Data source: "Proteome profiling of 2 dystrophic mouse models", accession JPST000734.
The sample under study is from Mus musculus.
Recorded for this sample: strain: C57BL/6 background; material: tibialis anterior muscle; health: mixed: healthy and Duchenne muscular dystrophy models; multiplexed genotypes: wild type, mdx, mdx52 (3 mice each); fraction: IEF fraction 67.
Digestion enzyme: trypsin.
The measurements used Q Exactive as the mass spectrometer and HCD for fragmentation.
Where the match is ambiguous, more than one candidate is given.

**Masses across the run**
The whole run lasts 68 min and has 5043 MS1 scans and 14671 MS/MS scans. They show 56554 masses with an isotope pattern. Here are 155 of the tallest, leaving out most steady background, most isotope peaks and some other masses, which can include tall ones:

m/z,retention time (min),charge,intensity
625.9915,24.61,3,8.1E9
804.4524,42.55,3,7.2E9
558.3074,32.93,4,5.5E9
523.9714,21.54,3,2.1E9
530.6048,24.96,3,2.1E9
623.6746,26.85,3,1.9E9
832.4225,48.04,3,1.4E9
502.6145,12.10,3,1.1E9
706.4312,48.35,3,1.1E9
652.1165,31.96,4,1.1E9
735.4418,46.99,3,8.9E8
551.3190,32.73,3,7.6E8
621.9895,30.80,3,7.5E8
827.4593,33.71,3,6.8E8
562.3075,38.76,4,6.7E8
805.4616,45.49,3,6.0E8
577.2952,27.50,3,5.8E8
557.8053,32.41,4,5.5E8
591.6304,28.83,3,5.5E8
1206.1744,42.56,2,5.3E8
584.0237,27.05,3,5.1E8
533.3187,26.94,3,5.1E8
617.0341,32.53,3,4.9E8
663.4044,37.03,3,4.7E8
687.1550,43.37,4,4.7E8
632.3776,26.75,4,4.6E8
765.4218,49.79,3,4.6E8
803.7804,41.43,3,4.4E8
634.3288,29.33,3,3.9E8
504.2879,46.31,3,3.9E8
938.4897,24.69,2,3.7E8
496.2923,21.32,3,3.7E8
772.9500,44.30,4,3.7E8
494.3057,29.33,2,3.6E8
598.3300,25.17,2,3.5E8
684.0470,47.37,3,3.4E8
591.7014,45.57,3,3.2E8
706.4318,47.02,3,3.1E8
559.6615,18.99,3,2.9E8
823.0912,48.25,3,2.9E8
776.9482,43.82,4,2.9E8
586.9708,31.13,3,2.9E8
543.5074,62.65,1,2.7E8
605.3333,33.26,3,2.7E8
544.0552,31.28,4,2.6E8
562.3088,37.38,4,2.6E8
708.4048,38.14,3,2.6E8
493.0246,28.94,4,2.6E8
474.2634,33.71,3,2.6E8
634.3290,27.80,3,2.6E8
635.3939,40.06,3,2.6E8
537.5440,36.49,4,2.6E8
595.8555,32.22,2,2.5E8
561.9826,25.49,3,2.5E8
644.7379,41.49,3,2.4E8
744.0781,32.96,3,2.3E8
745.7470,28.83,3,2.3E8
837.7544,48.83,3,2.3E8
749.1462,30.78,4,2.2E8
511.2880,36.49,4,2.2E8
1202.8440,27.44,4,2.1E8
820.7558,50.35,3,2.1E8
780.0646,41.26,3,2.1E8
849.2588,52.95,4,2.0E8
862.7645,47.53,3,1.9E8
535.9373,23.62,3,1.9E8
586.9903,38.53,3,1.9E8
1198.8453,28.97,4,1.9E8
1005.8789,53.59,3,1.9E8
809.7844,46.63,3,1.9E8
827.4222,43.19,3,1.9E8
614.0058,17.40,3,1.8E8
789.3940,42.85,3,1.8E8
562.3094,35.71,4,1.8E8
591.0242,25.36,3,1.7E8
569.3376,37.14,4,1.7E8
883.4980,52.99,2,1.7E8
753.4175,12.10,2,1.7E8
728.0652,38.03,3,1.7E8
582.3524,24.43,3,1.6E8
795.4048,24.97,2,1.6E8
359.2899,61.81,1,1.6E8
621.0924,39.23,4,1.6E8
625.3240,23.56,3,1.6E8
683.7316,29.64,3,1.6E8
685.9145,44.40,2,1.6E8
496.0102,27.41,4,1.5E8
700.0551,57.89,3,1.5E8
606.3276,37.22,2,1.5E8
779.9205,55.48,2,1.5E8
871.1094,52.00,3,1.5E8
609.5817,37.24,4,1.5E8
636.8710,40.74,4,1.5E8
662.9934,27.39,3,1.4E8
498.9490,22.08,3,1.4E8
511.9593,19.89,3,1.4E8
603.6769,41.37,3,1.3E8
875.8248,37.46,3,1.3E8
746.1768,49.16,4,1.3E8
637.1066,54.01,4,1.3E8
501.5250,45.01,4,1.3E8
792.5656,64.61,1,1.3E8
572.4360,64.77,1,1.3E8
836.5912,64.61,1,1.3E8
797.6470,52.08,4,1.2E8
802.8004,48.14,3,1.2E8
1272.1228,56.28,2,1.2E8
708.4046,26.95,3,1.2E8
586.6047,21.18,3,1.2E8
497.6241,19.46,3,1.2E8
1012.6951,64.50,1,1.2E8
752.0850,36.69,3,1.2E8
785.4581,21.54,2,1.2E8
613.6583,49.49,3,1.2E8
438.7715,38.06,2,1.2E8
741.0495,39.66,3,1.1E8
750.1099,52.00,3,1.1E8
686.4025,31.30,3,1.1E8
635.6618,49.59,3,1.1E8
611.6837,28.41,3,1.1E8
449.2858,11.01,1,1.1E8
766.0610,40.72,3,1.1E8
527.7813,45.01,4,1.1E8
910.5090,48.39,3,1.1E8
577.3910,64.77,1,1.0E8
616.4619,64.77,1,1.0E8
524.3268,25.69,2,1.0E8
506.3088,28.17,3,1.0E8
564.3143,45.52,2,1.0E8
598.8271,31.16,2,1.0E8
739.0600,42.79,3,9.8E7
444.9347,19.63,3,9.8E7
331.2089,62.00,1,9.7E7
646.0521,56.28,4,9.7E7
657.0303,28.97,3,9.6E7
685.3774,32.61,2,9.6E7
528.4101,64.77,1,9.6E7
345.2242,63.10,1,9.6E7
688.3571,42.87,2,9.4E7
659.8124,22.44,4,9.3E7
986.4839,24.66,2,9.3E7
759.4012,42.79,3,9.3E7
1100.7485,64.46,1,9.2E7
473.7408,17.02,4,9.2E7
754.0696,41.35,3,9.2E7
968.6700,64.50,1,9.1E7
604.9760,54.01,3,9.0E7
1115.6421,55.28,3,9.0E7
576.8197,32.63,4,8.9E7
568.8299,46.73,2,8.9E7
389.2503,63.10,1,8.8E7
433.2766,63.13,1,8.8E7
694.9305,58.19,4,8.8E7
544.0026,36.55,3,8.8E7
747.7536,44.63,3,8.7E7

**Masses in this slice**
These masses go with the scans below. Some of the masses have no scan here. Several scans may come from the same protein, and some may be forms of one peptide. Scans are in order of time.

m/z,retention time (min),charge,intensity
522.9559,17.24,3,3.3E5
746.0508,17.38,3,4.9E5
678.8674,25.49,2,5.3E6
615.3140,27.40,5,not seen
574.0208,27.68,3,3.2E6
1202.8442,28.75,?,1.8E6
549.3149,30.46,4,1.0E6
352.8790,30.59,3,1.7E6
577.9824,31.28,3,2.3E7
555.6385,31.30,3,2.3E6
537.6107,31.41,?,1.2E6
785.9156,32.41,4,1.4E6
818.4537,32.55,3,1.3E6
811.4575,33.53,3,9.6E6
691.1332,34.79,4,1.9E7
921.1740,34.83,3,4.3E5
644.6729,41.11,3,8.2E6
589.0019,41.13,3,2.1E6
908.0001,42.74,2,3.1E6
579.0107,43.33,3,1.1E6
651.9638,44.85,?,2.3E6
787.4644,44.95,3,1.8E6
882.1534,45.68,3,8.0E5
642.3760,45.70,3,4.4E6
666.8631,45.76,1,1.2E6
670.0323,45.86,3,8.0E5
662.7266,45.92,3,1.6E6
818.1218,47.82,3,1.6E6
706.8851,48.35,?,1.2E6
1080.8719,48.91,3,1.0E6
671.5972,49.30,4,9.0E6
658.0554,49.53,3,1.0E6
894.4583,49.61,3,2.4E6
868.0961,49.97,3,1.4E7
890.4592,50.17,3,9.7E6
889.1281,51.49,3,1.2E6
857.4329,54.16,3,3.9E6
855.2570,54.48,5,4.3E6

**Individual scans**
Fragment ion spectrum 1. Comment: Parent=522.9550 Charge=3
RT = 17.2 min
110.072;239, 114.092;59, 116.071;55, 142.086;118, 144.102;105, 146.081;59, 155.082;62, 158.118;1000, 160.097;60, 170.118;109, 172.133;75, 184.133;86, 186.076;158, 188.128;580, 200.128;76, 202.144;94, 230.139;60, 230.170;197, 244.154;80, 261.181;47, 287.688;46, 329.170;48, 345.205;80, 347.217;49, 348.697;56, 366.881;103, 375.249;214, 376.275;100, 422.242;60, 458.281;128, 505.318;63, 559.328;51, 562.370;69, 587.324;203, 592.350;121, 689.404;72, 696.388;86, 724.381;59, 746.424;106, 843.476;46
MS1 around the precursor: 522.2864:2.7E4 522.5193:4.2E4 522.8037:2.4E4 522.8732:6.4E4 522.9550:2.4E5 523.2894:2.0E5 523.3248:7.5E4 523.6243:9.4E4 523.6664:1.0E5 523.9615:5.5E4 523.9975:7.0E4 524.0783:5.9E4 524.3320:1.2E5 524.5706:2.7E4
Suggested sequence: [+229.1629]-K[+100.0160]EHPGPSEK[+229.1629] (fairly confident)
Protein: Triadin (Trdn, E9Q9K5)
Fragment ions:
mz,ion
110.072,imm(H)
587.324,b2+
230.170,whole tag
458.281,b1+
592.350,y3+
746.424,y5+
376.275,y1+
696.388,a3+
244.154,y2-H2O++
345.205,y4++
689.404,y4+
505.318,y2+
422.242,y6++
724.381,b3+
559.328,a2+
843.476,y6+

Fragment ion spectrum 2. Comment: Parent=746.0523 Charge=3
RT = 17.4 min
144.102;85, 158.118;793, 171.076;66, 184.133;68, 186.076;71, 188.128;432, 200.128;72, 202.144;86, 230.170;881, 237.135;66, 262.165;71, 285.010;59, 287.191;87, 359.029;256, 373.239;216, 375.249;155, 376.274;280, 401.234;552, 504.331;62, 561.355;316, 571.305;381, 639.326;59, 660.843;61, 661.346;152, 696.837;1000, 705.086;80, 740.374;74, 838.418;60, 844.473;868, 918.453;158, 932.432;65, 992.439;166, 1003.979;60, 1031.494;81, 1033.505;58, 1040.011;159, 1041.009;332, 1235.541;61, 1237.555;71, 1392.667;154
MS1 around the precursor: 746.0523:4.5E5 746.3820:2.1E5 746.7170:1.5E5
Suggested sequence: [+229.1629]-GNP[+15.9949]GPP[+15.9949]GPRGEDGPEGQK[+229.1629] (leaning)
Protein: Collagen type V alpha 3 chain (Col5a3, Q9JLI2), if the peptide is right
Fragment ions:
mz,ion
696.837,b12++
230.170,whole tag
844.473,y6+
401.234,b2+
571.305,b4+
561.355,y3+
376.274,y1+
373.239,a2+
918.453,y16++
1392.667,b12+
287.191,b1+
740.374,parent-NH3+++
171.076,P[+15.9949]G internal
504.331,y2+
838.418,b7+
639.326,b11++

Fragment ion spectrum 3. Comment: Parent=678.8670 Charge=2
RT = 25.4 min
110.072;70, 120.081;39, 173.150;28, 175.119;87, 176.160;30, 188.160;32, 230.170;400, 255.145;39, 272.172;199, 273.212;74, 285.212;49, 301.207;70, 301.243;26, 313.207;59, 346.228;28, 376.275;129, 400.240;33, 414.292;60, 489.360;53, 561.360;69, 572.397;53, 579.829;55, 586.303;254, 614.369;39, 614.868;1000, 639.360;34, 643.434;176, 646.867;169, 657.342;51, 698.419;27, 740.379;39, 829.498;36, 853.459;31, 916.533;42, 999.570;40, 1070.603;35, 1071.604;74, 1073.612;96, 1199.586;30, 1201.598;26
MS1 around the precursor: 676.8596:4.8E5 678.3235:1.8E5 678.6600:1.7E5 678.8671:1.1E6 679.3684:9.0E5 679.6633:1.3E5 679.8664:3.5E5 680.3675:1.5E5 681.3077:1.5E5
Suggested sequence: [+229.1629]-AIFHEEEPR (fairly confident)
Protein: AP-3 complex subunit delta-1 (Ap3d1, O54774)
Fragment ions:
mz,ion
230.170,whole tag
272.172,y2+
175.119,y1+
273.212,a1+
110.072,imm(H)
301.207,b1+
561.360,b3+
414.292,b2+
255.145,y2-NH3+
120.081,imm(F)
698.419,b4+

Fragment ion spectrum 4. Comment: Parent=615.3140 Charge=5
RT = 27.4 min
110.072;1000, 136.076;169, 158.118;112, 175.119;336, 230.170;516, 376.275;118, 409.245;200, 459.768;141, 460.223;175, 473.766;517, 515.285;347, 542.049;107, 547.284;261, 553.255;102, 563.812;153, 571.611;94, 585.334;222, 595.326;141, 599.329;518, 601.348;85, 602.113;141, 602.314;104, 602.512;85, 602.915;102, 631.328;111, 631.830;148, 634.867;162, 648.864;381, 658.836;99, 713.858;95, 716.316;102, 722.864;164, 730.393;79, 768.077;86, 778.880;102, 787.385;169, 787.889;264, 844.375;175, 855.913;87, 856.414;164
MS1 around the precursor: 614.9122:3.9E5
Suggested sequence: [+229.1629]-DDK[+229.1629]EM[+15.9949]PAVHEQK[+229.1629]DQYAFC[+57.0215]R via the M+2 peak (fairly confident)
Protein: Triadin (Trdn, E9Q9K5)
Fragment ions:
mz,ion
110.072,imm(H)
473.766,b4++
230.170,whole tag
175.119,y1+
787.889,y10++ isotope
547.284,b5++
409.245,b3++
460.223,b2+
844.375,y6+
136.076,imm(Y)
787.385,y10++
856.414,y11++ isotope
722.864,y9++
631.830,b7++ isotope
602.113,parent-CH4SO^5
631.328,b7++
602.314,parent-CH4SO^5 isotope
716.316,y5+
553.255,y4+
658.836,y8++
713.858,y9-H2O++
855.913,y11++
601.348,QK[+229.1629]D internal
602.512,parent-CH4SO^5 2nd isotope
730.393,EQK[+229.1629]D internal

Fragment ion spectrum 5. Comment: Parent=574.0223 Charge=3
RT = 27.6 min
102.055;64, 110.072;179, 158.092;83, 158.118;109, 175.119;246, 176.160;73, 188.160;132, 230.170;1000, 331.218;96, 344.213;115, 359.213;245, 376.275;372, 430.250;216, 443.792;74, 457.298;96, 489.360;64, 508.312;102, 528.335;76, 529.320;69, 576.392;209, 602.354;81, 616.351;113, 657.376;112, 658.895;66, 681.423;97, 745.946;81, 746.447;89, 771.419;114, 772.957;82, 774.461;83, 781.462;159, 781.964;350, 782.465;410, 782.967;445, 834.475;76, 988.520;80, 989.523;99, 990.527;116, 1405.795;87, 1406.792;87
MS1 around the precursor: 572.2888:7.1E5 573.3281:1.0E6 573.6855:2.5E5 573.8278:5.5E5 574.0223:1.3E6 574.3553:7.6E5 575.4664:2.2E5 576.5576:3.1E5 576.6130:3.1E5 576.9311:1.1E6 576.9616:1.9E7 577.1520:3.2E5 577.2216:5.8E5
Suggested sequence: [+229.1629]-EAVK[+229.1629]EESIK[+229.1629] (confident)
Protein: Dynamin-like GTPase OPA1, mitochondrial (Opa1, P58281)
Fragment ions:
mz,ion
230.170,whole tag
376.275,y1+
359.213,b1+
430.250,b2+
576.392,y3+
344.213,y4-H2O++
616.351,b7++
508.312,b5++
681.423,y8++
331.218,a1+
834.475,y5+
443.792,b4++
529.320,b3+
489.360,y2+
102.055,imm(E)

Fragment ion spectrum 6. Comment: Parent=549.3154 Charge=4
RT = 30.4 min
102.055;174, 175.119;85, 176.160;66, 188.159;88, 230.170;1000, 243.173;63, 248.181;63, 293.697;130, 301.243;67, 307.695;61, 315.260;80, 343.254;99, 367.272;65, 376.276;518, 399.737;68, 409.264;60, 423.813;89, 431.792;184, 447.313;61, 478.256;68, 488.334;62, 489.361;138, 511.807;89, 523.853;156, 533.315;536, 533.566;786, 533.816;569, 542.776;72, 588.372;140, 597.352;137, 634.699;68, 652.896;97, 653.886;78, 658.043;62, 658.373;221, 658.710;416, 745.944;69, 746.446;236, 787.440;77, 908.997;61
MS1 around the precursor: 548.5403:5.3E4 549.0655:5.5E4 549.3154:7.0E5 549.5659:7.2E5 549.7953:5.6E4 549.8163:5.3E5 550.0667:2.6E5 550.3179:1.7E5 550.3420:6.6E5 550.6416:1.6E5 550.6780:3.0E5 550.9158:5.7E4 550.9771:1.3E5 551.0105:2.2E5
Suggested sequence: [+229.1629]-VREM[+15.9949]EEEAEK[+229.1629]LK[+229.1629] (confident)
Protein: Bcl-2-like protein 2 (Gm20521, D3Z5F7)
Fragment ions:
mz,ion
230.170,whole tag
533.566,parent-CH4SO++++ isotope
533.816,parent-CH4SO++++ 2nd isotope
533.315,parent-CH4SO++++
376.276,y1+
102.055,imm(E)
523.853,y5++
588.372,y6++
489.361,y2+
597.352,b3-NH3+
652.896,y7++
423.813,y3++
301.243,a1+
243.173,b2++
488.334,y4++
307.695,b3++

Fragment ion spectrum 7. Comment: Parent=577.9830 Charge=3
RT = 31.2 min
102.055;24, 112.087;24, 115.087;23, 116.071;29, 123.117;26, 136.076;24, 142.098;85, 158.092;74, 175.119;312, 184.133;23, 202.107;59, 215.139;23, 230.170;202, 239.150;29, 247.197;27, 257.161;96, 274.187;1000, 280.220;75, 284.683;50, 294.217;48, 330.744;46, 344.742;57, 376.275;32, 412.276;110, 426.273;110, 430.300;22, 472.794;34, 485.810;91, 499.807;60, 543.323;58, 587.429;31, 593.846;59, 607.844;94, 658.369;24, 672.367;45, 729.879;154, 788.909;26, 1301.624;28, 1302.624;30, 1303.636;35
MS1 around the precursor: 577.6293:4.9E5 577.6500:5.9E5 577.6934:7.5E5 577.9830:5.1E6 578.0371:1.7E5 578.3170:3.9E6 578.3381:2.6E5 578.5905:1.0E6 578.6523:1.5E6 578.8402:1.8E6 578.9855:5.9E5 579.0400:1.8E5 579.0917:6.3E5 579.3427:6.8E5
Suggested sequence: [+229.1629]-K[+229.1629]TYFSEEDVR (confident)
Protein: NLR family member X1 (Nlrx1, Q3TL44)
Fragment ions:
mz,ion
274.187,y2+
175.119,y1+
230.170,whole tag
729.879,b8++
426.273,b3++
257.161,y2-NH3+
607.844,b6++
158.092,y1-NH3+
499.807,b4++
543.323,b5++
344.742,b2++
294.217,b1++
672.367,b7++
587.429,b1+
136.076,imm(Y)
112.087,imm(R-NH3)
102.055,imm(E)

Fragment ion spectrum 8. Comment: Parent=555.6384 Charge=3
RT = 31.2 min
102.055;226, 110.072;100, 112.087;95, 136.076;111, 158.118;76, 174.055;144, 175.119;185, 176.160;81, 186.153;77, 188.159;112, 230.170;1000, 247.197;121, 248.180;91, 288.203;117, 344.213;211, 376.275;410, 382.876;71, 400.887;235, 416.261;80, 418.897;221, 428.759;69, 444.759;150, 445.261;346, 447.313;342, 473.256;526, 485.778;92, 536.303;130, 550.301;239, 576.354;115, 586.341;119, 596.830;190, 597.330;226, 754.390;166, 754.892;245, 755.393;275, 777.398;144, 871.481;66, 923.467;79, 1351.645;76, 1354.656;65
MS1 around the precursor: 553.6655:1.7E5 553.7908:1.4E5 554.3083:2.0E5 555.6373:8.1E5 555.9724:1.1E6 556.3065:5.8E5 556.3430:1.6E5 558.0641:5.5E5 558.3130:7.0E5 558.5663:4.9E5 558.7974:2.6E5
Suggested sequence: [+229.1629]-NEIREW[+31.9898]EAK[+229.1629] (fairly confident)
Protein: Sorting nexin-2 (Snx2, Q9CWK8)
Fragment ions:
mz,ion
230.170,whole tag
473.256,b2+
376.275,y1+
445.261,a2+
447.313,y2+
102.055,imm(E)
597.330,y7++ isotope
344.213,b1+
596.830,y7++
777.398,y4-NH3+
586.341,b3+
576.354,y3+
112.087,imm(R-NH3)
923.467,y5+
871.481,b5+

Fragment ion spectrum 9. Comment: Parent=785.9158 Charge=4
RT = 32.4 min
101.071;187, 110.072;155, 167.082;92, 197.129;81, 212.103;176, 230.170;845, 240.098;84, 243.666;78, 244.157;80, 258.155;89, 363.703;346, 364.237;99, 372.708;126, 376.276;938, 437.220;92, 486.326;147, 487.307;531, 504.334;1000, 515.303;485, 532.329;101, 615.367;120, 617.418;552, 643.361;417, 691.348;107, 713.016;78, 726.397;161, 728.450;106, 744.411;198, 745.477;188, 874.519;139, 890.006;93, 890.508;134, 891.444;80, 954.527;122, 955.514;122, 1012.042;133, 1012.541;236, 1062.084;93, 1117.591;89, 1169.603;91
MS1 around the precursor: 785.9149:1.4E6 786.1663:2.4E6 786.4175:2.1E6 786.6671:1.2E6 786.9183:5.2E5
Suggested sequence: [+229.1629]-GK[+100.0160]QTM[+15.9949]QVDEHARPQTTLEQLQK[+229.1629] (fairly confident)
Protein: 3-ketoacyl-CoA thiolase, mitochondrial (Acaa2, Q8BWT1)
Fragment ions:
mz,ion
504.334,y2+
376.276,y1+
230.170,whole tag
617.418,y3+
487.307,a2+
515.303,b2+
643.361,b3+
363.703,b4-H2O++
1012.541,y15++ isotope
744.411,b4+
745.477,y4+
101.071,imm(Q)
726.397,b4-H2O+
110.072,imm(H)
486.326,y2-H2O+
874.519,y5+
890.508,y13++ isotope
1012.042,y15++
372.708,b4++
954.527,y14++
615.367,a3+
728.450,y4-NH3+
890.006,y13++
437.220,b5-H2O++
1169.603,b8-CH4SO+
258.155,b2++
244.157,y2-NH3++
891.444,b5+

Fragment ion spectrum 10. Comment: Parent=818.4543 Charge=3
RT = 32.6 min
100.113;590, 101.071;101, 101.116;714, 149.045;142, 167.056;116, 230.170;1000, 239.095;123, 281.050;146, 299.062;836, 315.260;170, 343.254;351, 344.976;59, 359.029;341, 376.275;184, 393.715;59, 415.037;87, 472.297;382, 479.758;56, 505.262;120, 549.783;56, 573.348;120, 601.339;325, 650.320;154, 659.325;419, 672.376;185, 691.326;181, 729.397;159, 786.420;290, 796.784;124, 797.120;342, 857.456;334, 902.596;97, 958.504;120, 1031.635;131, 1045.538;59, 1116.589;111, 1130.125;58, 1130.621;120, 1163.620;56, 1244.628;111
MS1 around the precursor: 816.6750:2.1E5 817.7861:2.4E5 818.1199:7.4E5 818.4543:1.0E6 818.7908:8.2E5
Suggested sequence: [+229.1629]-LEEAGGATSAQVEMN[+0.9840]K[+229.1629]K[+229.1629] via the M+2 peak (tentative) or [+229.1629]-LEEAGGATSAQVEMNK[+229.1629]K[+229.1629] via the M+3 peak (doubtful) or [+229.1629]-LEEAGGATSAQ[+0.9840]VEMNK[+229.1629]K[+229.1629] via the M+2 peak (doubtful)
The extra dalton could be deamidation or an isotope peak.
Protein: Myosin-8 (Myh8, P13542)
Fragment ions (top candidate):
mz,ion
230.170,whole tag
472.297,b2+
343.254,b1+
857.456,b7+
601.339,b3+
786.420,b6+
672.376,b4+
376.275,y1+
315.260,a1+
729.397,b5+
573.348,a3+
958.504,b8+
1244.628,b11+
101.071,imm(Q)
1045.538,b9+

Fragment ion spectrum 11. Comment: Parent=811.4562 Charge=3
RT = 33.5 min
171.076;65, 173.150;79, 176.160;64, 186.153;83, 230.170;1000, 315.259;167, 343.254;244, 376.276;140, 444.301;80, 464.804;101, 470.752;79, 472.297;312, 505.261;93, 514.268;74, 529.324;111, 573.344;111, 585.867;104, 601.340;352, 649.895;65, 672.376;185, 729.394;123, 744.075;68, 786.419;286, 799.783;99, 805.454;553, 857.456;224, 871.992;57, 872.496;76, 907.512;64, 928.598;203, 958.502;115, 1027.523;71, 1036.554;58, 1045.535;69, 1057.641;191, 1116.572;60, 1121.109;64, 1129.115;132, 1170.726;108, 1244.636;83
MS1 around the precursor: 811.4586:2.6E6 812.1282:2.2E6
Suggested sequence: no confident match

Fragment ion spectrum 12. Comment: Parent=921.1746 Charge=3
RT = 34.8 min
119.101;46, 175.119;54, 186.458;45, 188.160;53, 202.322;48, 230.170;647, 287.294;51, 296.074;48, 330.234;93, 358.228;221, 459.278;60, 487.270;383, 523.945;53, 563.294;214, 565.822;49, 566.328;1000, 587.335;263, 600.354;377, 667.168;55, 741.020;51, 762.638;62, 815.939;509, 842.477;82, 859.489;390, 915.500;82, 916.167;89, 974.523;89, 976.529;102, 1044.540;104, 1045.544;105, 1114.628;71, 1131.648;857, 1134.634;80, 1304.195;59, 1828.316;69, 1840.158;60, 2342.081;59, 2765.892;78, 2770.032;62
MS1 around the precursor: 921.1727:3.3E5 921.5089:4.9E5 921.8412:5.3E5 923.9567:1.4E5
Suggested sequence: [+229.1629]-QEILESDGK[+229.1629]GDPNK[+229.1629]PSGFR (fairly confident)
Protein: PDZ and LIM domain protein 1 (Pdlim1, O70400)
Fragment ions:
mz,ion
566.328,y8++
1131.648,y8+
230.170,whole tag
815.939,b11++
859.489,y12++
487.270,b2+
600.354,b3+
587.335,DGK[+229.1629]G internal
358.228,b1+
563.294,y5+
1045.544,b7+ isotope
1044.540,b7+
330.234,a1+
915.500,parent-NH3+++
842.477,b5+
1114.628,y8-NH3+
459.278,a2+
175.119,y1+

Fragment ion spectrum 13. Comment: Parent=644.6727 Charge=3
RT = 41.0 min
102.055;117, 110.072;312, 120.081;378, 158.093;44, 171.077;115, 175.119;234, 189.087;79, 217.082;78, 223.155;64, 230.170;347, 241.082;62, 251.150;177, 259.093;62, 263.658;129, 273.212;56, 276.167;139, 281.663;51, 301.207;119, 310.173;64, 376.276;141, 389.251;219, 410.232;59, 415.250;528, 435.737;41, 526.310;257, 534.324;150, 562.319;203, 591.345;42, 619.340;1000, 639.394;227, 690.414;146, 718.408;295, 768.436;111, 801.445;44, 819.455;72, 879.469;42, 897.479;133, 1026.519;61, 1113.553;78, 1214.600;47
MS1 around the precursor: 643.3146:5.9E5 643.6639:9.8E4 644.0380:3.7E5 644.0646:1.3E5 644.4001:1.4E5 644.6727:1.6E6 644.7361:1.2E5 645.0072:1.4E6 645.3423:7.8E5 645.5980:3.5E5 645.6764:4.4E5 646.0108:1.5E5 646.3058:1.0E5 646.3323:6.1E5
Suggested sequence: [+229.1629]-ANFGVTSEEELHLTR (confident)
Protein: Ryanodine receptor 1 (Ryr1, E9PZQ0)
Fragment ions:
mz,ion
619.340,b4+
415.250,b2+
120.081,imm(F)
230.170,whole tag
110.072,imm(H)
718.408,b5+
526.310,y4+
175.119,y1+
639.394,y5+
389.251,y3+
562.319,b3+
251.150,LH internal
534.324,a3+
690.414,a5+
276.167,y2+
897.479,y7+
263.658,y4++
301.207,b1+
102.055,imm(E)
171.077,TS-H2O internal
768.436,y6+
189.087,TS internal
1113.553,y9+
217.082,SE internal
819.455,b6+
223.155,LH-CO internal
259.093,EE internal
241.082,EE-H2O internal
1026.519,y8+
273.212,a1+
1214.600,y10+
801.445,b6-H2O+
158.093,y1-NH3+
591.345,a4+
879.469,y7-H2O+

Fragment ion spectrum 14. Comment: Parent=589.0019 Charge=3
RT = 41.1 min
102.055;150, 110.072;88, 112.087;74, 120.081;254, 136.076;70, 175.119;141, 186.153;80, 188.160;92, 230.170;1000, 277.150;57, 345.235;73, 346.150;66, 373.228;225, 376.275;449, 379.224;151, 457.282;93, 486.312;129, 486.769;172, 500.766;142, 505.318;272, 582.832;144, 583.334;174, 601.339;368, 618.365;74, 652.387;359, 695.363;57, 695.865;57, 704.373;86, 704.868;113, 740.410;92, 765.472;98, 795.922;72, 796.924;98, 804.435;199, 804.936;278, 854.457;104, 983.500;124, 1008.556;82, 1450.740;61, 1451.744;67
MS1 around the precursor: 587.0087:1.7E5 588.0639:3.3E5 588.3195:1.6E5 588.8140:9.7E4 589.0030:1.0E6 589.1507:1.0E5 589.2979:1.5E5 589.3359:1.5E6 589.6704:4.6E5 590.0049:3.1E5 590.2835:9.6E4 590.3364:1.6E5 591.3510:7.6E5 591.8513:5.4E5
Suggested sequence: [+229.1629]-E[+14.0157]LDRNELFEK[+229.1629] (fairly confident)
Protein: Dynamin-like GTPase OPA1, mitochondrial (Opa1, P58281)
Fragment ions:
mz,ion
230.170,whole tag
376.275,y1+
601.339,b3+
652.387,y3+
505.318,y2+
120.081,imm(F)
373.228,b1+
583.334,y7++ isotope
379.224,b4++
102.055,imm(E)
582.832,y7++
500.766,b6++
486.312,b2+
983.500,b6-NH3+
854.457,b5-NH3+
765.472,y4+
740.410,b4-NH3+
1008.556,y6+
112.087,imm(R-NH3)
345.235,a1+
695.865,b9++ isotope
695.363,b9++

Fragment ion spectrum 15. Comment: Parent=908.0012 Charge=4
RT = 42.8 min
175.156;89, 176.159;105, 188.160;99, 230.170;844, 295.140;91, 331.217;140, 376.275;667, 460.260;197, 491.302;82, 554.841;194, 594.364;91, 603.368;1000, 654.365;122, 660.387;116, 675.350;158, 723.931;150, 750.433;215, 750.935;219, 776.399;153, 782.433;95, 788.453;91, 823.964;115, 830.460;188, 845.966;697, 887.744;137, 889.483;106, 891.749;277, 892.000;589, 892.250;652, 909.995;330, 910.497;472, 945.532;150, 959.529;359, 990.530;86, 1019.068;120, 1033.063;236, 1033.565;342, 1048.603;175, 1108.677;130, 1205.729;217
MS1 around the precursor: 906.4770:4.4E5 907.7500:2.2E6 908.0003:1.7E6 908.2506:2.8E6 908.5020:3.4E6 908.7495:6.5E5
Suggested sequence: [+229.1629]-TESGATLTVK[+229.1629]EDQVFPM[+15.9949]NPPK[+229.1629]YDK[+229.1629] via the M+1 peak (leaning) or [+229.1629]-TESGATLTVK[+229.1629]EDQVFP[+15.9949]MNPPK[+229.1629]YDK[+229.1629] via the M+1 peak (doubtful)
These differ only in where the modification sits.
Protein: Myosin-8 (Myh8, P13542)
Fragment ions (top candidate):
mz,ion
603.368,y6++
230.170,whole tag
845.966,b12++
376.275,y1+
892.250,parent-CH4SO++++ 2nd isotope
892.000,parent-CH4SO++++ isotope
910.497,PM[+15.9949]NPPK[+229.1629] internal
959.529,b14++
1033.565,b15++ isotope
909.995,b13++
891.749,parent-CH4SO++++
1033.063,b15++
750.935,y9-CH4SO++ isotope
1205.729,y6+
750.433,y9-CH4SO++
460.260,b2+
554.841,y5++
830.460,PPK[+229.1629]YD internal
675.350,b5+
776.399,b6+
723.931,b10++
331.217,b1+
1108.677,y5+
654.365,y3+
660.387,y7++
889.483,b7+
782.433,y9++
594.364,y6-H2O++
788.453,b11++
990.530,b8+
491.302,y2+

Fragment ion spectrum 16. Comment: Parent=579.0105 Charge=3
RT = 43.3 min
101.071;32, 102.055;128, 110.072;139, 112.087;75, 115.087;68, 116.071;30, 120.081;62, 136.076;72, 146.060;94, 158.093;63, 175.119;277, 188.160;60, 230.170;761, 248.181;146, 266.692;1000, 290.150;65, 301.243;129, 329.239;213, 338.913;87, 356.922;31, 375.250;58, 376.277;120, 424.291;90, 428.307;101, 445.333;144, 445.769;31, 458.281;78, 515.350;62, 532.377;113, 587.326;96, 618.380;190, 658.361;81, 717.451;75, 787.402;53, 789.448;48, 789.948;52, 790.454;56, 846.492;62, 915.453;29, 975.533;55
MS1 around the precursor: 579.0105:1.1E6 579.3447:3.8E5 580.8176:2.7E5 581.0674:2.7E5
Suggested sequence: [+229.1629]-VVW[+3.9949]VEEIDK[+229.1629]R (tentative) or [+229.1629]-VVW[+3.9949]VEELDK[+229.1629]R (tentative)
Mass alone cannot separate the I and L versions.
Protein: ATP-dependent RNA helicase DDX3Y (Ddx3y, Q62095) (or a close relative)
Fragment ions (top candidate):
mz,ion
266.692,y2++
230.170,whole tag
175.119,y1+
329.239,b1+
618.380,b3+
301.243,a1+
102.055,imm(E)
532.377,y2+
428.307,b2+
717.451,b4+
112.087,imm(R-NH3)
290.150,VW[+3.9949] internal
158.093,y1-NH3+
515.350,y2-NH3+
846.492,b5+
975.533,b6+

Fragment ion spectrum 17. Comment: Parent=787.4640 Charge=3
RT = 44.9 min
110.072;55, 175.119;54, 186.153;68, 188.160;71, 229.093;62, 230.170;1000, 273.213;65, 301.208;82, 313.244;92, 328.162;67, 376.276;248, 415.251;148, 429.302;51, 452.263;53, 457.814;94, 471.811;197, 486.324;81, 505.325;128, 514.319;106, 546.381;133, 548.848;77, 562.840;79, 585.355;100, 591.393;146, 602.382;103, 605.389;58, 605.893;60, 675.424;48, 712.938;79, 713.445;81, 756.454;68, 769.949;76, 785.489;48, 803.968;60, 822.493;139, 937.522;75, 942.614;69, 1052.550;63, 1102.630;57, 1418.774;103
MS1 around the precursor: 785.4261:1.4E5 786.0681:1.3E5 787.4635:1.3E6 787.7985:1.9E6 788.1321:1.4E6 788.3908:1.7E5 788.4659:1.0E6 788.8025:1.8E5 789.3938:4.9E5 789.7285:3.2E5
Suggested sequence: [+229.1629]-ANVAK[+229.1629]PGLVDDFEK[+42.0106]K[+229.1629] (fairly confident)
Protein: ATP synthase peripheral stalk subunit d, mitochondrial (Atp5pd, Q9DCX2)
Fragment ions:
mz,ion
230.170,whole tag
376.276,y1+
471.811,b5++
415.251,b2+
822.493,y4+
546.381,y2+
514.319,b3+
1418.774,y10+
585.355,b4+
301.208,b1+
486.324,a3+
548.848,b7++
769.949,b11++
937.522,y5+
942.614,b5+
273.213,a1+
1052.550,y6+
605.893,b8++ isotope
605.389,b8++
429.302,AK[+229.1629] internal
675.424,y3+

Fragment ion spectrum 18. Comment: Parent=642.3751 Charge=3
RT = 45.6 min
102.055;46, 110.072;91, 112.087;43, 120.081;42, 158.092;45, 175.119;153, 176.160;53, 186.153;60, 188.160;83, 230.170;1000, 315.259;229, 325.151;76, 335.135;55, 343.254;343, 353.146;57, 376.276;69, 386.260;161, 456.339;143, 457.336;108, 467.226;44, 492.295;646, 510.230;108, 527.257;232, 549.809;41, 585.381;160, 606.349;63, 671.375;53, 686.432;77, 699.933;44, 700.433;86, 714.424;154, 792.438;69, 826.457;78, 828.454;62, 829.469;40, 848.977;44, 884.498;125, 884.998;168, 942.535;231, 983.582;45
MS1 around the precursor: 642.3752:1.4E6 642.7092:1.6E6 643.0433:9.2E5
Suggested sequence: [+229.1629]-IIEELDVK[+229.1629]PD[-18.0106]GTR (fairly confident)
Protein: Collagen alpha-3(VI) chain (Col6a3, E9PWQ3)
Fragment ions:
mz,ion
230.170,whole tag
492.295,y7++
343.254,b1+
527.257,y5+
942.535,b6+
315.259,a1+
585.381,b3+
714.424,b4+
175.119,y1+
456.339,b2+
510.230,y5-NH3+
457.336,VK[+229.1629] internal
686.432,a4+
606.349,y9++
353.146,PD[-18.0106]GT internal
102.055,imm(E)
983.582,y7+
158.092,y1-NH3+
699.933,b8++
112.087,imm(R-NH3)
549.809,y8++

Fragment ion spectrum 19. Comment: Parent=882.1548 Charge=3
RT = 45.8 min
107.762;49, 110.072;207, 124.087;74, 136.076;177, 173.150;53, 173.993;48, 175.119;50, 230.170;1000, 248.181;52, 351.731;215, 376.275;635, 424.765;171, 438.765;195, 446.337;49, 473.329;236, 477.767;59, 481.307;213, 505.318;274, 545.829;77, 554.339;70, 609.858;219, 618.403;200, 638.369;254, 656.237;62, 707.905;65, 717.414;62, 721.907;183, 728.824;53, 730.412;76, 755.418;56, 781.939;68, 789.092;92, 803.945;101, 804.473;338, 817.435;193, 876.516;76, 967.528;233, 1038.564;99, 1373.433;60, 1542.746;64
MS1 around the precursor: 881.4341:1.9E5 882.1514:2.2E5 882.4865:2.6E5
Suggested sequence: [+229.1629]-K[+229.1629]DSSITQGPSFAYGELEK[+229.1629] (confident)
Protein: Myosin-11 (Myh11, A0A338P6K2)
Fragment ions:
mz,ion
230.170,whole tag
376.275,y1+
804.473,y5+
505.318,y2+
638.369,b8++
967.528,y6+
609.858,b7++
351.731,b2++
618.403,y3+
438.765,b4++
136.076,imm(Y)
803.945,b11++
1038.564,y7+
545.829,b6++
876.516,b4+
730.412,b10++

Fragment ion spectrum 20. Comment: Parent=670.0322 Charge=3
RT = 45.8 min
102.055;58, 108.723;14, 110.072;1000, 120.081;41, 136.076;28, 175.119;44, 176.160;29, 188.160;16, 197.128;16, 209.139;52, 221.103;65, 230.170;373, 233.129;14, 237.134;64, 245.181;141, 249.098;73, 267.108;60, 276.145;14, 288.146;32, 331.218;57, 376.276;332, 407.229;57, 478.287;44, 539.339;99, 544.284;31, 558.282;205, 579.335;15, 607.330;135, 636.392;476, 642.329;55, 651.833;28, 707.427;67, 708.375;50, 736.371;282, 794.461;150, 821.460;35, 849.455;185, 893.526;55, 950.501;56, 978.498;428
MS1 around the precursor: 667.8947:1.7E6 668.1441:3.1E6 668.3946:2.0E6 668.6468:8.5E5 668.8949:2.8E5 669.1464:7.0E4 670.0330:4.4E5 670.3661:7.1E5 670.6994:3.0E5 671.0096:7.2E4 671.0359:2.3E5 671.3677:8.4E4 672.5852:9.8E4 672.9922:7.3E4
Suggested sequence: [+229.1629]-TFEELEHVSAPYK[+229.1629] (confident)
Protein: S1 RNA-binding domain-containing protein 1 (Srbd1, Q497V5)
Fragment ions:
mz,ion
110.072,imm(H)
636.392,y3+
978.498,b6+
230.170,whole tag
376.276,y1+
736.371,b4+
558.282,b7++
849.455,b5+
794.461,y5+
607.330,b3+
539.339,y2+
249.098,EH-H2O internal
707.427,y4+
237.134,HV internal
267.108,EH internal
102.055,imm(E)
331.218,b1+
950.501,a6+
893.526,y6+
642.329,b9-H2O++
209.139,HV-CO internal
708.375,a4+
478.287,b2+
120.081,imm(F)
821.460,a5+
136.076,imm(Y)
579.335,a3+

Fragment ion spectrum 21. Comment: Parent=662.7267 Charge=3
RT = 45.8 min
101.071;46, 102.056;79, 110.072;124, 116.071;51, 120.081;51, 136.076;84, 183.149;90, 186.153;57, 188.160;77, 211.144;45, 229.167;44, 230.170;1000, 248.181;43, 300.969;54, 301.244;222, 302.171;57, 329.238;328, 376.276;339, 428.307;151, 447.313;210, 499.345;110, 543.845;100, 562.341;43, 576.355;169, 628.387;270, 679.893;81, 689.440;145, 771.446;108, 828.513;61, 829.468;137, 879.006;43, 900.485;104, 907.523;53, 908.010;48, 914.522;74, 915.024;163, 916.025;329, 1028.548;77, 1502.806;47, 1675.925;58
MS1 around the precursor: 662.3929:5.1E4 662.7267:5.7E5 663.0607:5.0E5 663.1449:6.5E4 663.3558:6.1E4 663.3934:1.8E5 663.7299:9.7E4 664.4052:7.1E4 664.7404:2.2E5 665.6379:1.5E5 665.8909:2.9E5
Suggested sequence: [+229.1629]-VVAEE[+14.0157]EQLRLEAK[+229.1629] (fairly confident)
Protein: Ryanodine receptor 1 (Ryr1, E9PZQ0)
Fragment ions:
mz,ion
230.170,whole tag
376.276,y1+
329.238,b1+
628.387,b4+
301.244,a1+
447.313,y2+
576.355,y3+
428.307,b2+
689.440,y4+
829.468,y12++
499.345,b3+
771.446,b5+
900.485,b6+
543.845,y7++
679.893,y9++
102.056,imm(E)
1028.548,b7+
828.513,y5-NH3+
101.071,imm(Q)

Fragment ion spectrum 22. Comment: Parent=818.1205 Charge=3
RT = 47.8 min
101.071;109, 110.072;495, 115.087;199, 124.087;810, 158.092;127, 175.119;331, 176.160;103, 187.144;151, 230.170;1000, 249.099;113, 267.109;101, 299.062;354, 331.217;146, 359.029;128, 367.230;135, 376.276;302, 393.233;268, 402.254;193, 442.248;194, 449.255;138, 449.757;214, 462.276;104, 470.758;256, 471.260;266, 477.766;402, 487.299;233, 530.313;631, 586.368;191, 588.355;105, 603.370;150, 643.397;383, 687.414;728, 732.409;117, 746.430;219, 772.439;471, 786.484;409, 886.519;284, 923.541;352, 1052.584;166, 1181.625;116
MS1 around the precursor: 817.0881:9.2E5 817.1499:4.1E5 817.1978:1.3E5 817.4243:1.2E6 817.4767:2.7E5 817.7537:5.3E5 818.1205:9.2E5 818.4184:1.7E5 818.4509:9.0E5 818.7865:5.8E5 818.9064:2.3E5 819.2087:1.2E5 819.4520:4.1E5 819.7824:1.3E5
Suggested sequence: [+229.1629]-TAQLERTLQEEHVTVAQLR via the M+1 peak (fairly confident) or [+229.1629]-TAQLERTLQ[+0.9840]EEHVTVAQLR (doubtful)
The extra dalton could be deamidation or an isotope peak.
Protein: Plectin (Plec, Q9QXS1)
Fragment ions (top candidate):
mz,ion
230.170,whole tag
687.414,y6+
530.313,b3+
110.072,imm(H)
772.439,b5+
786.484,y7+
643.397,b4+
923.541,y8+
175.119,y1+
487.299,y4+
402.254,b2+
586.368,y5+
1052.584,y9+
331.217,b1+
158.092,y1-NH3+
1181.625,y10+
249.099,EH-H2O internal
101.071,imm(Q)
462.276,y8++
267.109,EH internal

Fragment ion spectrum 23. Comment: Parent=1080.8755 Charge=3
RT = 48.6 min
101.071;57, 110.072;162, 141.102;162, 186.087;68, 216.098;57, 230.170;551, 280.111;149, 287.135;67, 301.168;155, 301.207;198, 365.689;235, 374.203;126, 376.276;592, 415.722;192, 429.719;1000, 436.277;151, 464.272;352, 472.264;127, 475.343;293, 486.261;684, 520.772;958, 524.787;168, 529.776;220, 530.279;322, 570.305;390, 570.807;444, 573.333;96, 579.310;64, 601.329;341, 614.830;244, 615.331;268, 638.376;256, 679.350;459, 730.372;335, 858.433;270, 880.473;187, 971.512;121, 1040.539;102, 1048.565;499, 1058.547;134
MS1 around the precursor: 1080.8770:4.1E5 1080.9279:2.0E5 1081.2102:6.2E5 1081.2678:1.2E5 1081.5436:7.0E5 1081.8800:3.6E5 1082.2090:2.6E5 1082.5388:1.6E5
Suggested sequence: [+229.1629]-AYHEQLSVAEITNAC[+57.0215]FEPANQM[+31.9898]VK[+229.1629] (fairly confident)
Protein: Tubulin alpha-4A chain (Tuba4a, P68368) (or a close relative)
Fragment ions:
mz,ion
429.719,b5++
520.772,b7-H2O++
486.261,b6++
376.276,y1+
230.170,whole tag
1048.565,y7+
679.350,b10++
570.807,b8-H2O++ isotope
570.305,b8-H2O++
464.272,b2+
601.329,b3+
730.372,b4+
475.343,y2+
858.433,b5+
615.331,b9++ isotope
638.376,y3+
614.830,b9++
365.689,b4++
529.776,b7++
301.207,b1+
880.473,y5+
524.787,y7++
110.072,imm(H)
301.168,b3++
436.277,a2+
1058.547,b7+
971.512,b6+
1040.539,b7-H2O+
573.333,a3+
186.087,NA internal
287.135,TNA internal
579.310,b8++
101.071,imm(Q)
216.098,TN internal

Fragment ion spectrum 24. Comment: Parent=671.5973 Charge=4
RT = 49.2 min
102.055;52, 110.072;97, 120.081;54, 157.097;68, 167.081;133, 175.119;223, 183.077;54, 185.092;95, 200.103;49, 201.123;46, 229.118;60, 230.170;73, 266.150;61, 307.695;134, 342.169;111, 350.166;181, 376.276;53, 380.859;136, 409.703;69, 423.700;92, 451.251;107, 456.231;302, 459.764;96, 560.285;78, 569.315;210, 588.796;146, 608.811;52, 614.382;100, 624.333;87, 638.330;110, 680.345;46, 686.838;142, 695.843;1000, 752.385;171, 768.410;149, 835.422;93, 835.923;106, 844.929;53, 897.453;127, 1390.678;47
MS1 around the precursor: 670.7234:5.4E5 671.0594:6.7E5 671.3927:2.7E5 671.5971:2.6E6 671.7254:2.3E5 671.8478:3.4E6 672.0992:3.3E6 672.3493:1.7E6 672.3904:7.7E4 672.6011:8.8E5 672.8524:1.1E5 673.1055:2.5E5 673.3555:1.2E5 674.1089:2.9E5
Suggested sequence: [+229.1629]-RIDSAEW[+31.9898]GVDLPSVEAQLGSHR (fairly confident)
Protein: Plectin (Plec, Q9QXS1)
Fragment ions:
mz,ion
695.843,b10++
456.231,y4+
175.119,y1+
569.315,y5+
752.385,b11++
768.410,y7+
588.796,b8++
686.838,b10-H2O++
307.695,b3++
167.081,PS-H2O internal
897.453,y8+
638.330,b9++
451.251,b6++
835.923,b13-H2O++ isotope
614.382,b3+
110.072,imm(H)
185.092,PS internal
835.422,b13-H2O++
560.285,b7++
230.170,whole tag
157.097,GV internal
229.118,ID internal
102.055,imm(E)
200.103,AQ internal
1390.678,b10+
201.123,ID-CO internal
680.345,y6-NH3+

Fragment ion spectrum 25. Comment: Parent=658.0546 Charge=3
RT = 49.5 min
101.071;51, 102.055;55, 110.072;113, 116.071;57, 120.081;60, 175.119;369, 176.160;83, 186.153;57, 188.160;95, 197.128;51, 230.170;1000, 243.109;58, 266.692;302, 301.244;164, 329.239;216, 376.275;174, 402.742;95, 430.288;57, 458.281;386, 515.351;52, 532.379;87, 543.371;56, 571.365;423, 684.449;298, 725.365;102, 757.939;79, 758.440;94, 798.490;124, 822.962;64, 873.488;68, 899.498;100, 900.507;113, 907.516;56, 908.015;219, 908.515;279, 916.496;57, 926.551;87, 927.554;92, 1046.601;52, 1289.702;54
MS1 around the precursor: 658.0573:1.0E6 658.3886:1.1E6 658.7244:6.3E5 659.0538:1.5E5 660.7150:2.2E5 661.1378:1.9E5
Suggested sequence: [+229.1629]-VELLNQLEE[+14.0157]EK[+229.1629]R (tentative) or [+229.1629]-VELLNQLEEE[+14.0157]K[+229.1629]R (tentative) or [+229.1629]-VELLNQLE[+14.0157]EEK[+229.1629]R (doubtful)
These differ only in where the modification sits.
Protein: CAP-Gly domain-containing linker protein 1 (Clip1, Q922J3)
Fragment ions (top candidate):
mz,ion
230.170,whole tag
571.365,b3+
458.281,b2+
175.119,y1+
266.692,y2++
684.449,b4+
329.239,b1+
301.244,a1+
798.490,b5+
402.742,y4++
758.440,y10++ isotope
927.554,b6+ isotope
926.551,b6+
532.379,y2+
757.939,y10++
243.109,NQ internal
430.288,a2+
916.496,y5-NH3+
543.371,a3+
102.055,imm(E)
515.351,y2-NH3+
1046.601,y6+
101.071,imm(Q)

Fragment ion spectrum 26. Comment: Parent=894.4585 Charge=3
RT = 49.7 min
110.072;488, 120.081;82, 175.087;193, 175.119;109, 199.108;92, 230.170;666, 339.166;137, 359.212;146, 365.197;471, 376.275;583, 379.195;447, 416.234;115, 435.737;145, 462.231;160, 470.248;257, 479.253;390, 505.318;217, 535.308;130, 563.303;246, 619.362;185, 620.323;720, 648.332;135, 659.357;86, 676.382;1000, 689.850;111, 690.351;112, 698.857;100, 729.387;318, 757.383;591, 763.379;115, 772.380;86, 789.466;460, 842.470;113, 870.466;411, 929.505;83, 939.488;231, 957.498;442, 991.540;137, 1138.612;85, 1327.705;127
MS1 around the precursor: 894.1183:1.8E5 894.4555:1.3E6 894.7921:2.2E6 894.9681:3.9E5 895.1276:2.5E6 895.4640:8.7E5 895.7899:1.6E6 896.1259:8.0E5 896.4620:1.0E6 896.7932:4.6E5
Suggested sequence: [+229.1629]-EGFGHLSPTGTTEFW[+15.9949]LGNEK[+229.1629] (fairly confident)
Protein: Fibrinogen gamma chain (Fgg, Q8VCM7)
Fragment ions:
mz,ion
676.382,y4+
620.323,b4+
230.170,whole tag
757.383,b5+
376.275,y1+
110.072,imm(H)
789.466,y5+
379.195,b5++
957.498,b7+
870.466,b6+
479.253,b7++
729.387,a5+
470.248,b7-H2O++
563.303,b3+
939.488,b7-H2O+
505.318,y2+
619.362,y3+
359.212,b1+
435.737,b6++
991.540,y6+
648.332,b11-H2O++
535.308,a3+
416.234,b2+
763.379,b13-H2O++
842.470,a6+
698.857,b12-H2O++
199.108,PT internal
772.380,b13++
659.357,y4-NH3+
1138.612,y7+
929.505,a7+
120.081,imm(F)

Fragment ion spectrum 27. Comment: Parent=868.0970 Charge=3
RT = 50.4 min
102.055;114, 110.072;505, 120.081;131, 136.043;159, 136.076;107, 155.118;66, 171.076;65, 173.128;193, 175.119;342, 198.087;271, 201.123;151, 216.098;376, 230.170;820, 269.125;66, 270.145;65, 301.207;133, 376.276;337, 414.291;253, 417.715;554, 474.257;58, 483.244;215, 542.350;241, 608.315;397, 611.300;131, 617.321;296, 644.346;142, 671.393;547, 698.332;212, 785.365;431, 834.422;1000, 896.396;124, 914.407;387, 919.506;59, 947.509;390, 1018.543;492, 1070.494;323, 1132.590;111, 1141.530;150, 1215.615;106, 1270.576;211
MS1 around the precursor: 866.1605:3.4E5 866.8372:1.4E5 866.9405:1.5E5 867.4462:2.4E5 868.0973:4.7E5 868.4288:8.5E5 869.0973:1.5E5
Suggested sequence: [+229.1629]-ALQEM[+31.9898]LANTVEAGVESSQGGGHR (fairly confident)
Protein: Ryanodine receptor 1 (Ryr1, E9PZQ0)
Fragment ions:
mz,ion
834.422,b5+
230.170,whole tag
671.393,b4+
110.072,imm(H)
1018.543,b7+
785.365,y8+
947.509,b6+
914.407,y9+
216.098,NT internal
175.119,y1+
1070.494,y11+
198.087,NT-H2O internal
414.291,b2+
542.350,b3+
483.244,y5+
698.332,y7+
1270.576,y13+
173.128,TV-CO internal
201.123,TV internal
1141.530,y12+
301.207,b1+
611.300,y6+
896.396,y9-H2O+
102.055,imm(E)
1132.590,b8+
1215.615,b9-H2O+
919.506,a6+

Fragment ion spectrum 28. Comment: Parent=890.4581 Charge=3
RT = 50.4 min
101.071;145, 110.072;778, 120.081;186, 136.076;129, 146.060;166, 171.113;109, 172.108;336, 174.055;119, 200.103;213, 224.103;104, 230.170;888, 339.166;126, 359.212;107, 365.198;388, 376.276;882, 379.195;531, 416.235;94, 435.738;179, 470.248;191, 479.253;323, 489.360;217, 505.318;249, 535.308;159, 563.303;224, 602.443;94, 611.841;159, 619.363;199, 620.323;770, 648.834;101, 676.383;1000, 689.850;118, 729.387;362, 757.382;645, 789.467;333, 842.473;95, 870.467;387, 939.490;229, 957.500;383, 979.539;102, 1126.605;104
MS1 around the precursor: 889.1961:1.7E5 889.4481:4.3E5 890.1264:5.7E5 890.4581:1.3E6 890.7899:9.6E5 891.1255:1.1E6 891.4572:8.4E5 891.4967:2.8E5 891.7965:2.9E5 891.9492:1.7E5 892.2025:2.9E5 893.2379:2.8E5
Relative to scan 26, this peptide measures about 12.00 Da lighter. The peaks in common include scan 26's b6++, b7+, b7++, y1+, y2+, y3+, y4+ and y5+. Moved by the same mass: scan 26's y6+ to 979.539, y7+ to 1126.605.
Suggested sequence: [+229.1629]-EGFGHLSPTGTTEFW[+3.9949]LGNEK[+229.1629] (fairly confident)
Protein: Fibrinogen gamma chain (Fgg, Q8VCM7)
Fragment ions:
mz,ion
676.383,y4+
230.170,whole tag
376.276,y1+
110.072,imm(H)
620.323,b4+
757.382,b5+
379.195,b5++
870.467,b6+
957.500,b7+
729.387,a5+
789.467,y5+
479.253,b7++
505.318,y2+
939.490,b7-H2O+
563.303,b3+
619.363,y3+
470.248,b7-H2O++
120.081,imm(F)
435.738,b6++
535.308,a3+
171.113,LG internal
359.212,b1+
1126.605,y7+
979.539,y6+
842.473,a6+
416.235,b2+

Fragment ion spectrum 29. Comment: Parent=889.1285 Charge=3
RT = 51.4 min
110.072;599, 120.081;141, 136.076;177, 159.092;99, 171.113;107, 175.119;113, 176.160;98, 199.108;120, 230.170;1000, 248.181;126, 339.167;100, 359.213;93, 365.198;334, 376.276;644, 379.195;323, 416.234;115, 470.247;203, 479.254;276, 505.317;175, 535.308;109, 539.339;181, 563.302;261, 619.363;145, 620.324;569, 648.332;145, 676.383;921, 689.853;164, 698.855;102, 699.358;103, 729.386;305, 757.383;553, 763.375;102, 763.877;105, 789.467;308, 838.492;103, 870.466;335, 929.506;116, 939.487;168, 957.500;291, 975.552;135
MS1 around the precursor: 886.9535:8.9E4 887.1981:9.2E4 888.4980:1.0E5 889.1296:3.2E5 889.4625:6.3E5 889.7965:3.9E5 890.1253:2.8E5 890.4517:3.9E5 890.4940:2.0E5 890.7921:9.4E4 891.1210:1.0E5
Against scan 28, the neutral mass is about 3.99 Da lighter. The peaks in common include scan 28's b6+, b7+, b7++, y1+, y2+, y3+, y4+ and y5+. Moved by the same mass: that scan's y6+ to 975.552.
Suggested sequence: [+229.1629]-EGFGHLSPTGTTEFWLGNEK[+229.1629] (confident)
Protein: Fibrinogen gamma chain (Fgg, Q8VCM7)
Fragment ions:
mz,ion
230.170,whole tag
676.383,y4+
376.276,y1+
110.072,imm(H)
620.324,b4+
757.383,b5+
870.466,b6+
379.195,b5++
789.467,y5+
729.386,a5+
957.500,b7+
479.254,b7++
563.302,b3+
470.247,b7-H2O++
505.317,y2+
939.487,b7-H2O+
648.332,b11-H2O++
619.363,y3+
120.081,imm(F)
975.552,y6+
199.108,PT internal
929.506,a7+
416.234,b2+
535.308,a3+
171.113,LG internal
763.877,b13-H2O++ isotope
699.358,b12-H2O++ isotope
698.855,b12-H2O++
763.375,b13-H2O++
159.092,imm(W)
359.213,b1+

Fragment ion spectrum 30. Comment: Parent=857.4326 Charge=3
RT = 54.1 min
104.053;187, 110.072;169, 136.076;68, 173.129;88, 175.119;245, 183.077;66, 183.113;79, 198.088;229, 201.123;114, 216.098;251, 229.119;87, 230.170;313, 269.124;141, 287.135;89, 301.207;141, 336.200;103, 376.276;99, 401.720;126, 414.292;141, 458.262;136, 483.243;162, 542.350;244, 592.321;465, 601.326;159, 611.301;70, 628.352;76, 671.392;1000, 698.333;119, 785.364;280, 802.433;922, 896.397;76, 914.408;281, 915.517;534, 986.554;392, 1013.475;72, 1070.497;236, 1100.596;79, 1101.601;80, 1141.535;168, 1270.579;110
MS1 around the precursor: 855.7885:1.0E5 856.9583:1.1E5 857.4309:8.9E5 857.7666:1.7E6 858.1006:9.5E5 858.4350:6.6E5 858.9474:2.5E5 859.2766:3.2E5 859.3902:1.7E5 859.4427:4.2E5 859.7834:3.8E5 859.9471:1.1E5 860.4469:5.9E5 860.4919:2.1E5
Relative to scan 27, this peptide measures about 31.99 Da lighter. Shared peaks include scan 27's y5+, y6+, y7+, y8+, y9+, y11+, y12+ and y13+. Shifted by that mass: scan 27's b5+ to 802.433, b6+ to 915.517, b7+ to 986.554, b8+ to 1100.596.
Suggested sequence: [+229.1629]-ALQEMLANTVEAGVESSQGGGHR (confident)
Protein: Ryanodine receptor 1 (Ryr1, E9PZQ0)
Fragment ions:
mz,ion
671.392,b4+
802.433,b5+
915.517,b6+
986.554,b7+
230.170,whole tag
914.408,y9+
785.364,y8+
216.098,NT internal
175.119,y1+
542.350,b3+
1070.497,y11+
198.088,NT-H2O internal
104.053,imm(M)
110.072,imm(H)
1141.535,y12+
483.243,y5+
301.207,b1+
414.292,b2+
269.124,ANT-H2O internal
698.333,y7+
201.123,TV internal
1270.579,y13+
287.135,ANT internal
173.129,TV-CO internal
229.119,VE internal
1101.601,b8+ isotope
1100.596,b8+
183.113,TV-H2O internal
896.397,y9-H2O+
1013.475,y10+
611.301,y6+

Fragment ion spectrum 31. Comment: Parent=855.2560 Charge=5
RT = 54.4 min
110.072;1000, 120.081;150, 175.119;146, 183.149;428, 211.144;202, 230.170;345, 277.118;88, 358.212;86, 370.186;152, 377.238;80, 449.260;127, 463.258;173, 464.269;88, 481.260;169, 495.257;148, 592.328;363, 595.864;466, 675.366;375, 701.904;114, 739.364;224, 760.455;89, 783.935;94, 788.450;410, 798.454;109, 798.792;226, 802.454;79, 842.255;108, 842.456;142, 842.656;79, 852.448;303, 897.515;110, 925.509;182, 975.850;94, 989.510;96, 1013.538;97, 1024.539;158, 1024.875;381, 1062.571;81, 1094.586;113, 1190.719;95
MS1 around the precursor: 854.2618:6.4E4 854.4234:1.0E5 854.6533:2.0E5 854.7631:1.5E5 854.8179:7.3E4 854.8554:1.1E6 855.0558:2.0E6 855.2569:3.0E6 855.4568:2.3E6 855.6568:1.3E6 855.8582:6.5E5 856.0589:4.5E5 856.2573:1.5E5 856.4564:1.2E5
Suggested sequence: [+229.1629]-FSQM[+15.9949]LHPIFEEASDVIK[+229.1629]EEYPDK[+229.1629]NQVVFAR via the M+2 peak (fairly confident)
Protein: Endoplasmic reticulum resident protein 44 (Erp44, Q9D1Q6)
Fragment ions:
mz,ion
110.072,imm(H)
595.864,y8++
183.149,PI-CO internal
788.450,b5-CH4SO+
1024.875,y22+++ isotope
675.366,b4-CH4SO+
592.328,b3+
230.170,whole tag
852.448,b5+
798.792,y16+++ isotope
739.364,b4+
211.144,PI internal
925.509,b6-CH4SO+
1024.539,y22+++
120.081,imm(F)
495.257,b6++
175.119,y1+
701.904,y10++
1094.586,y24+++
798.454,y16+++
989.510,b6+
1190.719,y8+
464.269,b2+
277.118,FE internal
358.212,PIF internal
377.238,b1+

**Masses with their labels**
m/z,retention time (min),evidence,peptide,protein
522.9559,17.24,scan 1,[+229.1629]-K[+100.0160]EHPGPSEK[+229.1629],Trdn
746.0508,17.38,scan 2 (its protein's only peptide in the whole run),[+229.1629]-GNP[+15.9949]GPP[+15.9949]GPRGEDGPEGQK[+229.1629] (uncertain),"Col5a3, if the peptide is right (rests on one peptide)"
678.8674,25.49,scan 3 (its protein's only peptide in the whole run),[+229.1629]-AIFHEEEPR,Ap3d1 (rests on one peptide)
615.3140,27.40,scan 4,[+229.1629]-DDK[+229.1629]EM[+15.9949]PAVHEQK[+229.1629]DQYAFC[+57.0215]R via the M+2 peak,Trdn
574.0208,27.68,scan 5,[+229.1629]-EAVK[+229.1629]EESIK[+229.1629],Opa1
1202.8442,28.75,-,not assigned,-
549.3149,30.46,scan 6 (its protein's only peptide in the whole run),[+229.1629]-VREM[+15.9949]EEEAEK[+229.1629]LK[+229.1629],Bcl-2-like protein 2 (D3Z5F7) (rests on one peptide)
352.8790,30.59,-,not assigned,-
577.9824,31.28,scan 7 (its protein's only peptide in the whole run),[+229.1629]-K[+229.1629]TYFSEEDVR,Nlrx1 (rests on one peptide)
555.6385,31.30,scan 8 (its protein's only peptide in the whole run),[+229.1629]-NEIREW[+31.9898]EAK[+229.1629],Snx2 (rests on one peptide)
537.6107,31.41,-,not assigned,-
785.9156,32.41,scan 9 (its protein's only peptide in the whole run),[+229.1629]-GK[+100.0160]QTM[+15.9949]QVDEHARPQTTLEQLQK[+229.1629],Acaa2 (rests on one peptide)
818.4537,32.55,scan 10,[+229.1629]-LEEAGGATSAQVEMN[+0.9840]K[+229.1629]K[+229.1629] via the M+2 peak (uncertain),Myh8
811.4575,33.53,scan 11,not assigned,-
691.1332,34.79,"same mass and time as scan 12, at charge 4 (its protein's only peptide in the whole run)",[+229.1629]-QEILESDGK[+229.1629]GDPNK[+229.1629]PSGFR,Pdlim1 (rests on one peptide)
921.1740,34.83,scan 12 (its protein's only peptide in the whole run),[+229.1629]-QEILESDGK[+229.1629]GDPNK[+229.1629]PSGFR,Pdlim1 (rests on one peptide)
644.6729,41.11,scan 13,[+229.1629]-ANFGVTSEEELHLTR,Ryr1
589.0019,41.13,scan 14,[+229.1629]-E[+14.0157]LDRNELFEK[+229.1629],Opa1
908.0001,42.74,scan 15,[+229.1629]-TESGATLTVK[+229.1629]EDQVFPM[+15.9949]NPPK[+229.1629]YDK[+229.1629] via the M+1 peak (site uncertain),Myh8
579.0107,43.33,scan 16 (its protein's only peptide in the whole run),[+229.1629]-VVW[+3.9949]VEEIDK[+229.1629]R (I or L uncertain),Ddx3y (or a close relative) (rests on one peptide)
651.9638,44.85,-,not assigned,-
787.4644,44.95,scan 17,[+229.1629]-ANVAK[+229.1629]PGLVDDFEK[+42.0106]K[+229.1629],Atp5pd
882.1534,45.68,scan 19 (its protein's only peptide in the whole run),[+229.1629]-K[+229.1629]DSSITQGPSFAYGELEK[+229.1629],Myh11 (rests on one peptide)
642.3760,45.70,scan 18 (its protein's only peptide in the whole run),[+229.1629]-IIEELDVK[+229.1629]PD[-18.0106]GTR,Col6a3 (rests on one peptide)
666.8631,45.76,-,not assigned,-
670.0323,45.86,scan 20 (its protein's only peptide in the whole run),[+229.1629]-TFEELEHVSAPYK[+229.1629],Srbd1 (rests on one peptide)
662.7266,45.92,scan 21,[+229.1629]-VVAEE[+14.0157]EQLRLEAK[+229.1629],Ryr1
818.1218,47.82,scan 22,[+229.1629]-TAQLERTLQEEHVTVAQLR via the M+1 peak,Plec
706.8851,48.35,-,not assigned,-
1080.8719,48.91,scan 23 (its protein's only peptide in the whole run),[+229.1629]-AYHEQLSVAEITNAC[+57.0215]FEPANQM[+31.9898]VK[+229.1629],Tuba4a (or a close relative) (rests on one peptide)
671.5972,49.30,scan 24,[+229.1629]-RIDSAEW[+31.9898]GVDLPSVEAQLGSHR,Plec
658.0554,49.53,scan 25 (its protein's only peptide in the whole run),[+229.1629]-VELLNQLEE[+14.0157]EK[+229.1629]R (site uncertain),Clip1 (rests on one peptide)
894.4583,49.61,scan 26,[+229.1629]-EGFGHLSPTGTTEFW[+15.9949]LGNEK[+229.1629],Fgg
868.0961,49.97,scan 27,[+229.1629]-ALQEM[+31.9898]LANTVEAGVESSQGGGHR,Ryr1
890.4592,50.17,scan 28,[+229.1629]-EGFGHLSPTGTTEFW[+3.9949]LGNEK[+229.1629],Fgg
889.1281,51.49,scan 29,[+229.1629]-EGFGHLSPTGTTEFWLGNEK[+229.1629],Fgg
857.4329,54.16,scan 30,[+229.1629]-ALQEMLANTVEAGVESSQGGGHR,Ryr1
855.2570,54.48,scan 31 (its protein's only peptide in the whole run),[+229.1629]-FSQM[+15.9949]LHPIFEEASDVIK[+229.1629]EEYPDK[+229.1629]NQVVFAR via the M+2 peak,Erp44 (rests on one peptide)

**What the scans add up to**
- Scans 1 and 4: 2 peptides of Triadin (Trdn, E9Q9K5). These scans cover residues 251-269 and 406-414 of its 693 residues.
- Scans 5 and 14: 2 peptides of Dynamin-like GTPase OPA1, mitochondrial (Opa1, P58281). These scans cover residues 587-596 and 702-710 of its 960 residues.
- Scans 10 and 15: 2 peptides of Myosin-8 (Myh8, P13542). These scans cover residues 66-89 and 1153-1169 of its 1937 residues.
- Scans 13, 21, 27 and 30: 3 peptides of Ryanodine receptor 1 (Ryr1, E9PZQ0). These scans cover residues 78-100, 2663-2677 and 3373-3385 of its 5035 residues.
- Scans 22 and 24: 2 peptides of Plectin (Plec, Q9QXS1). These scans cover residues 683-704 and 1734-1752 of its 4691 residues.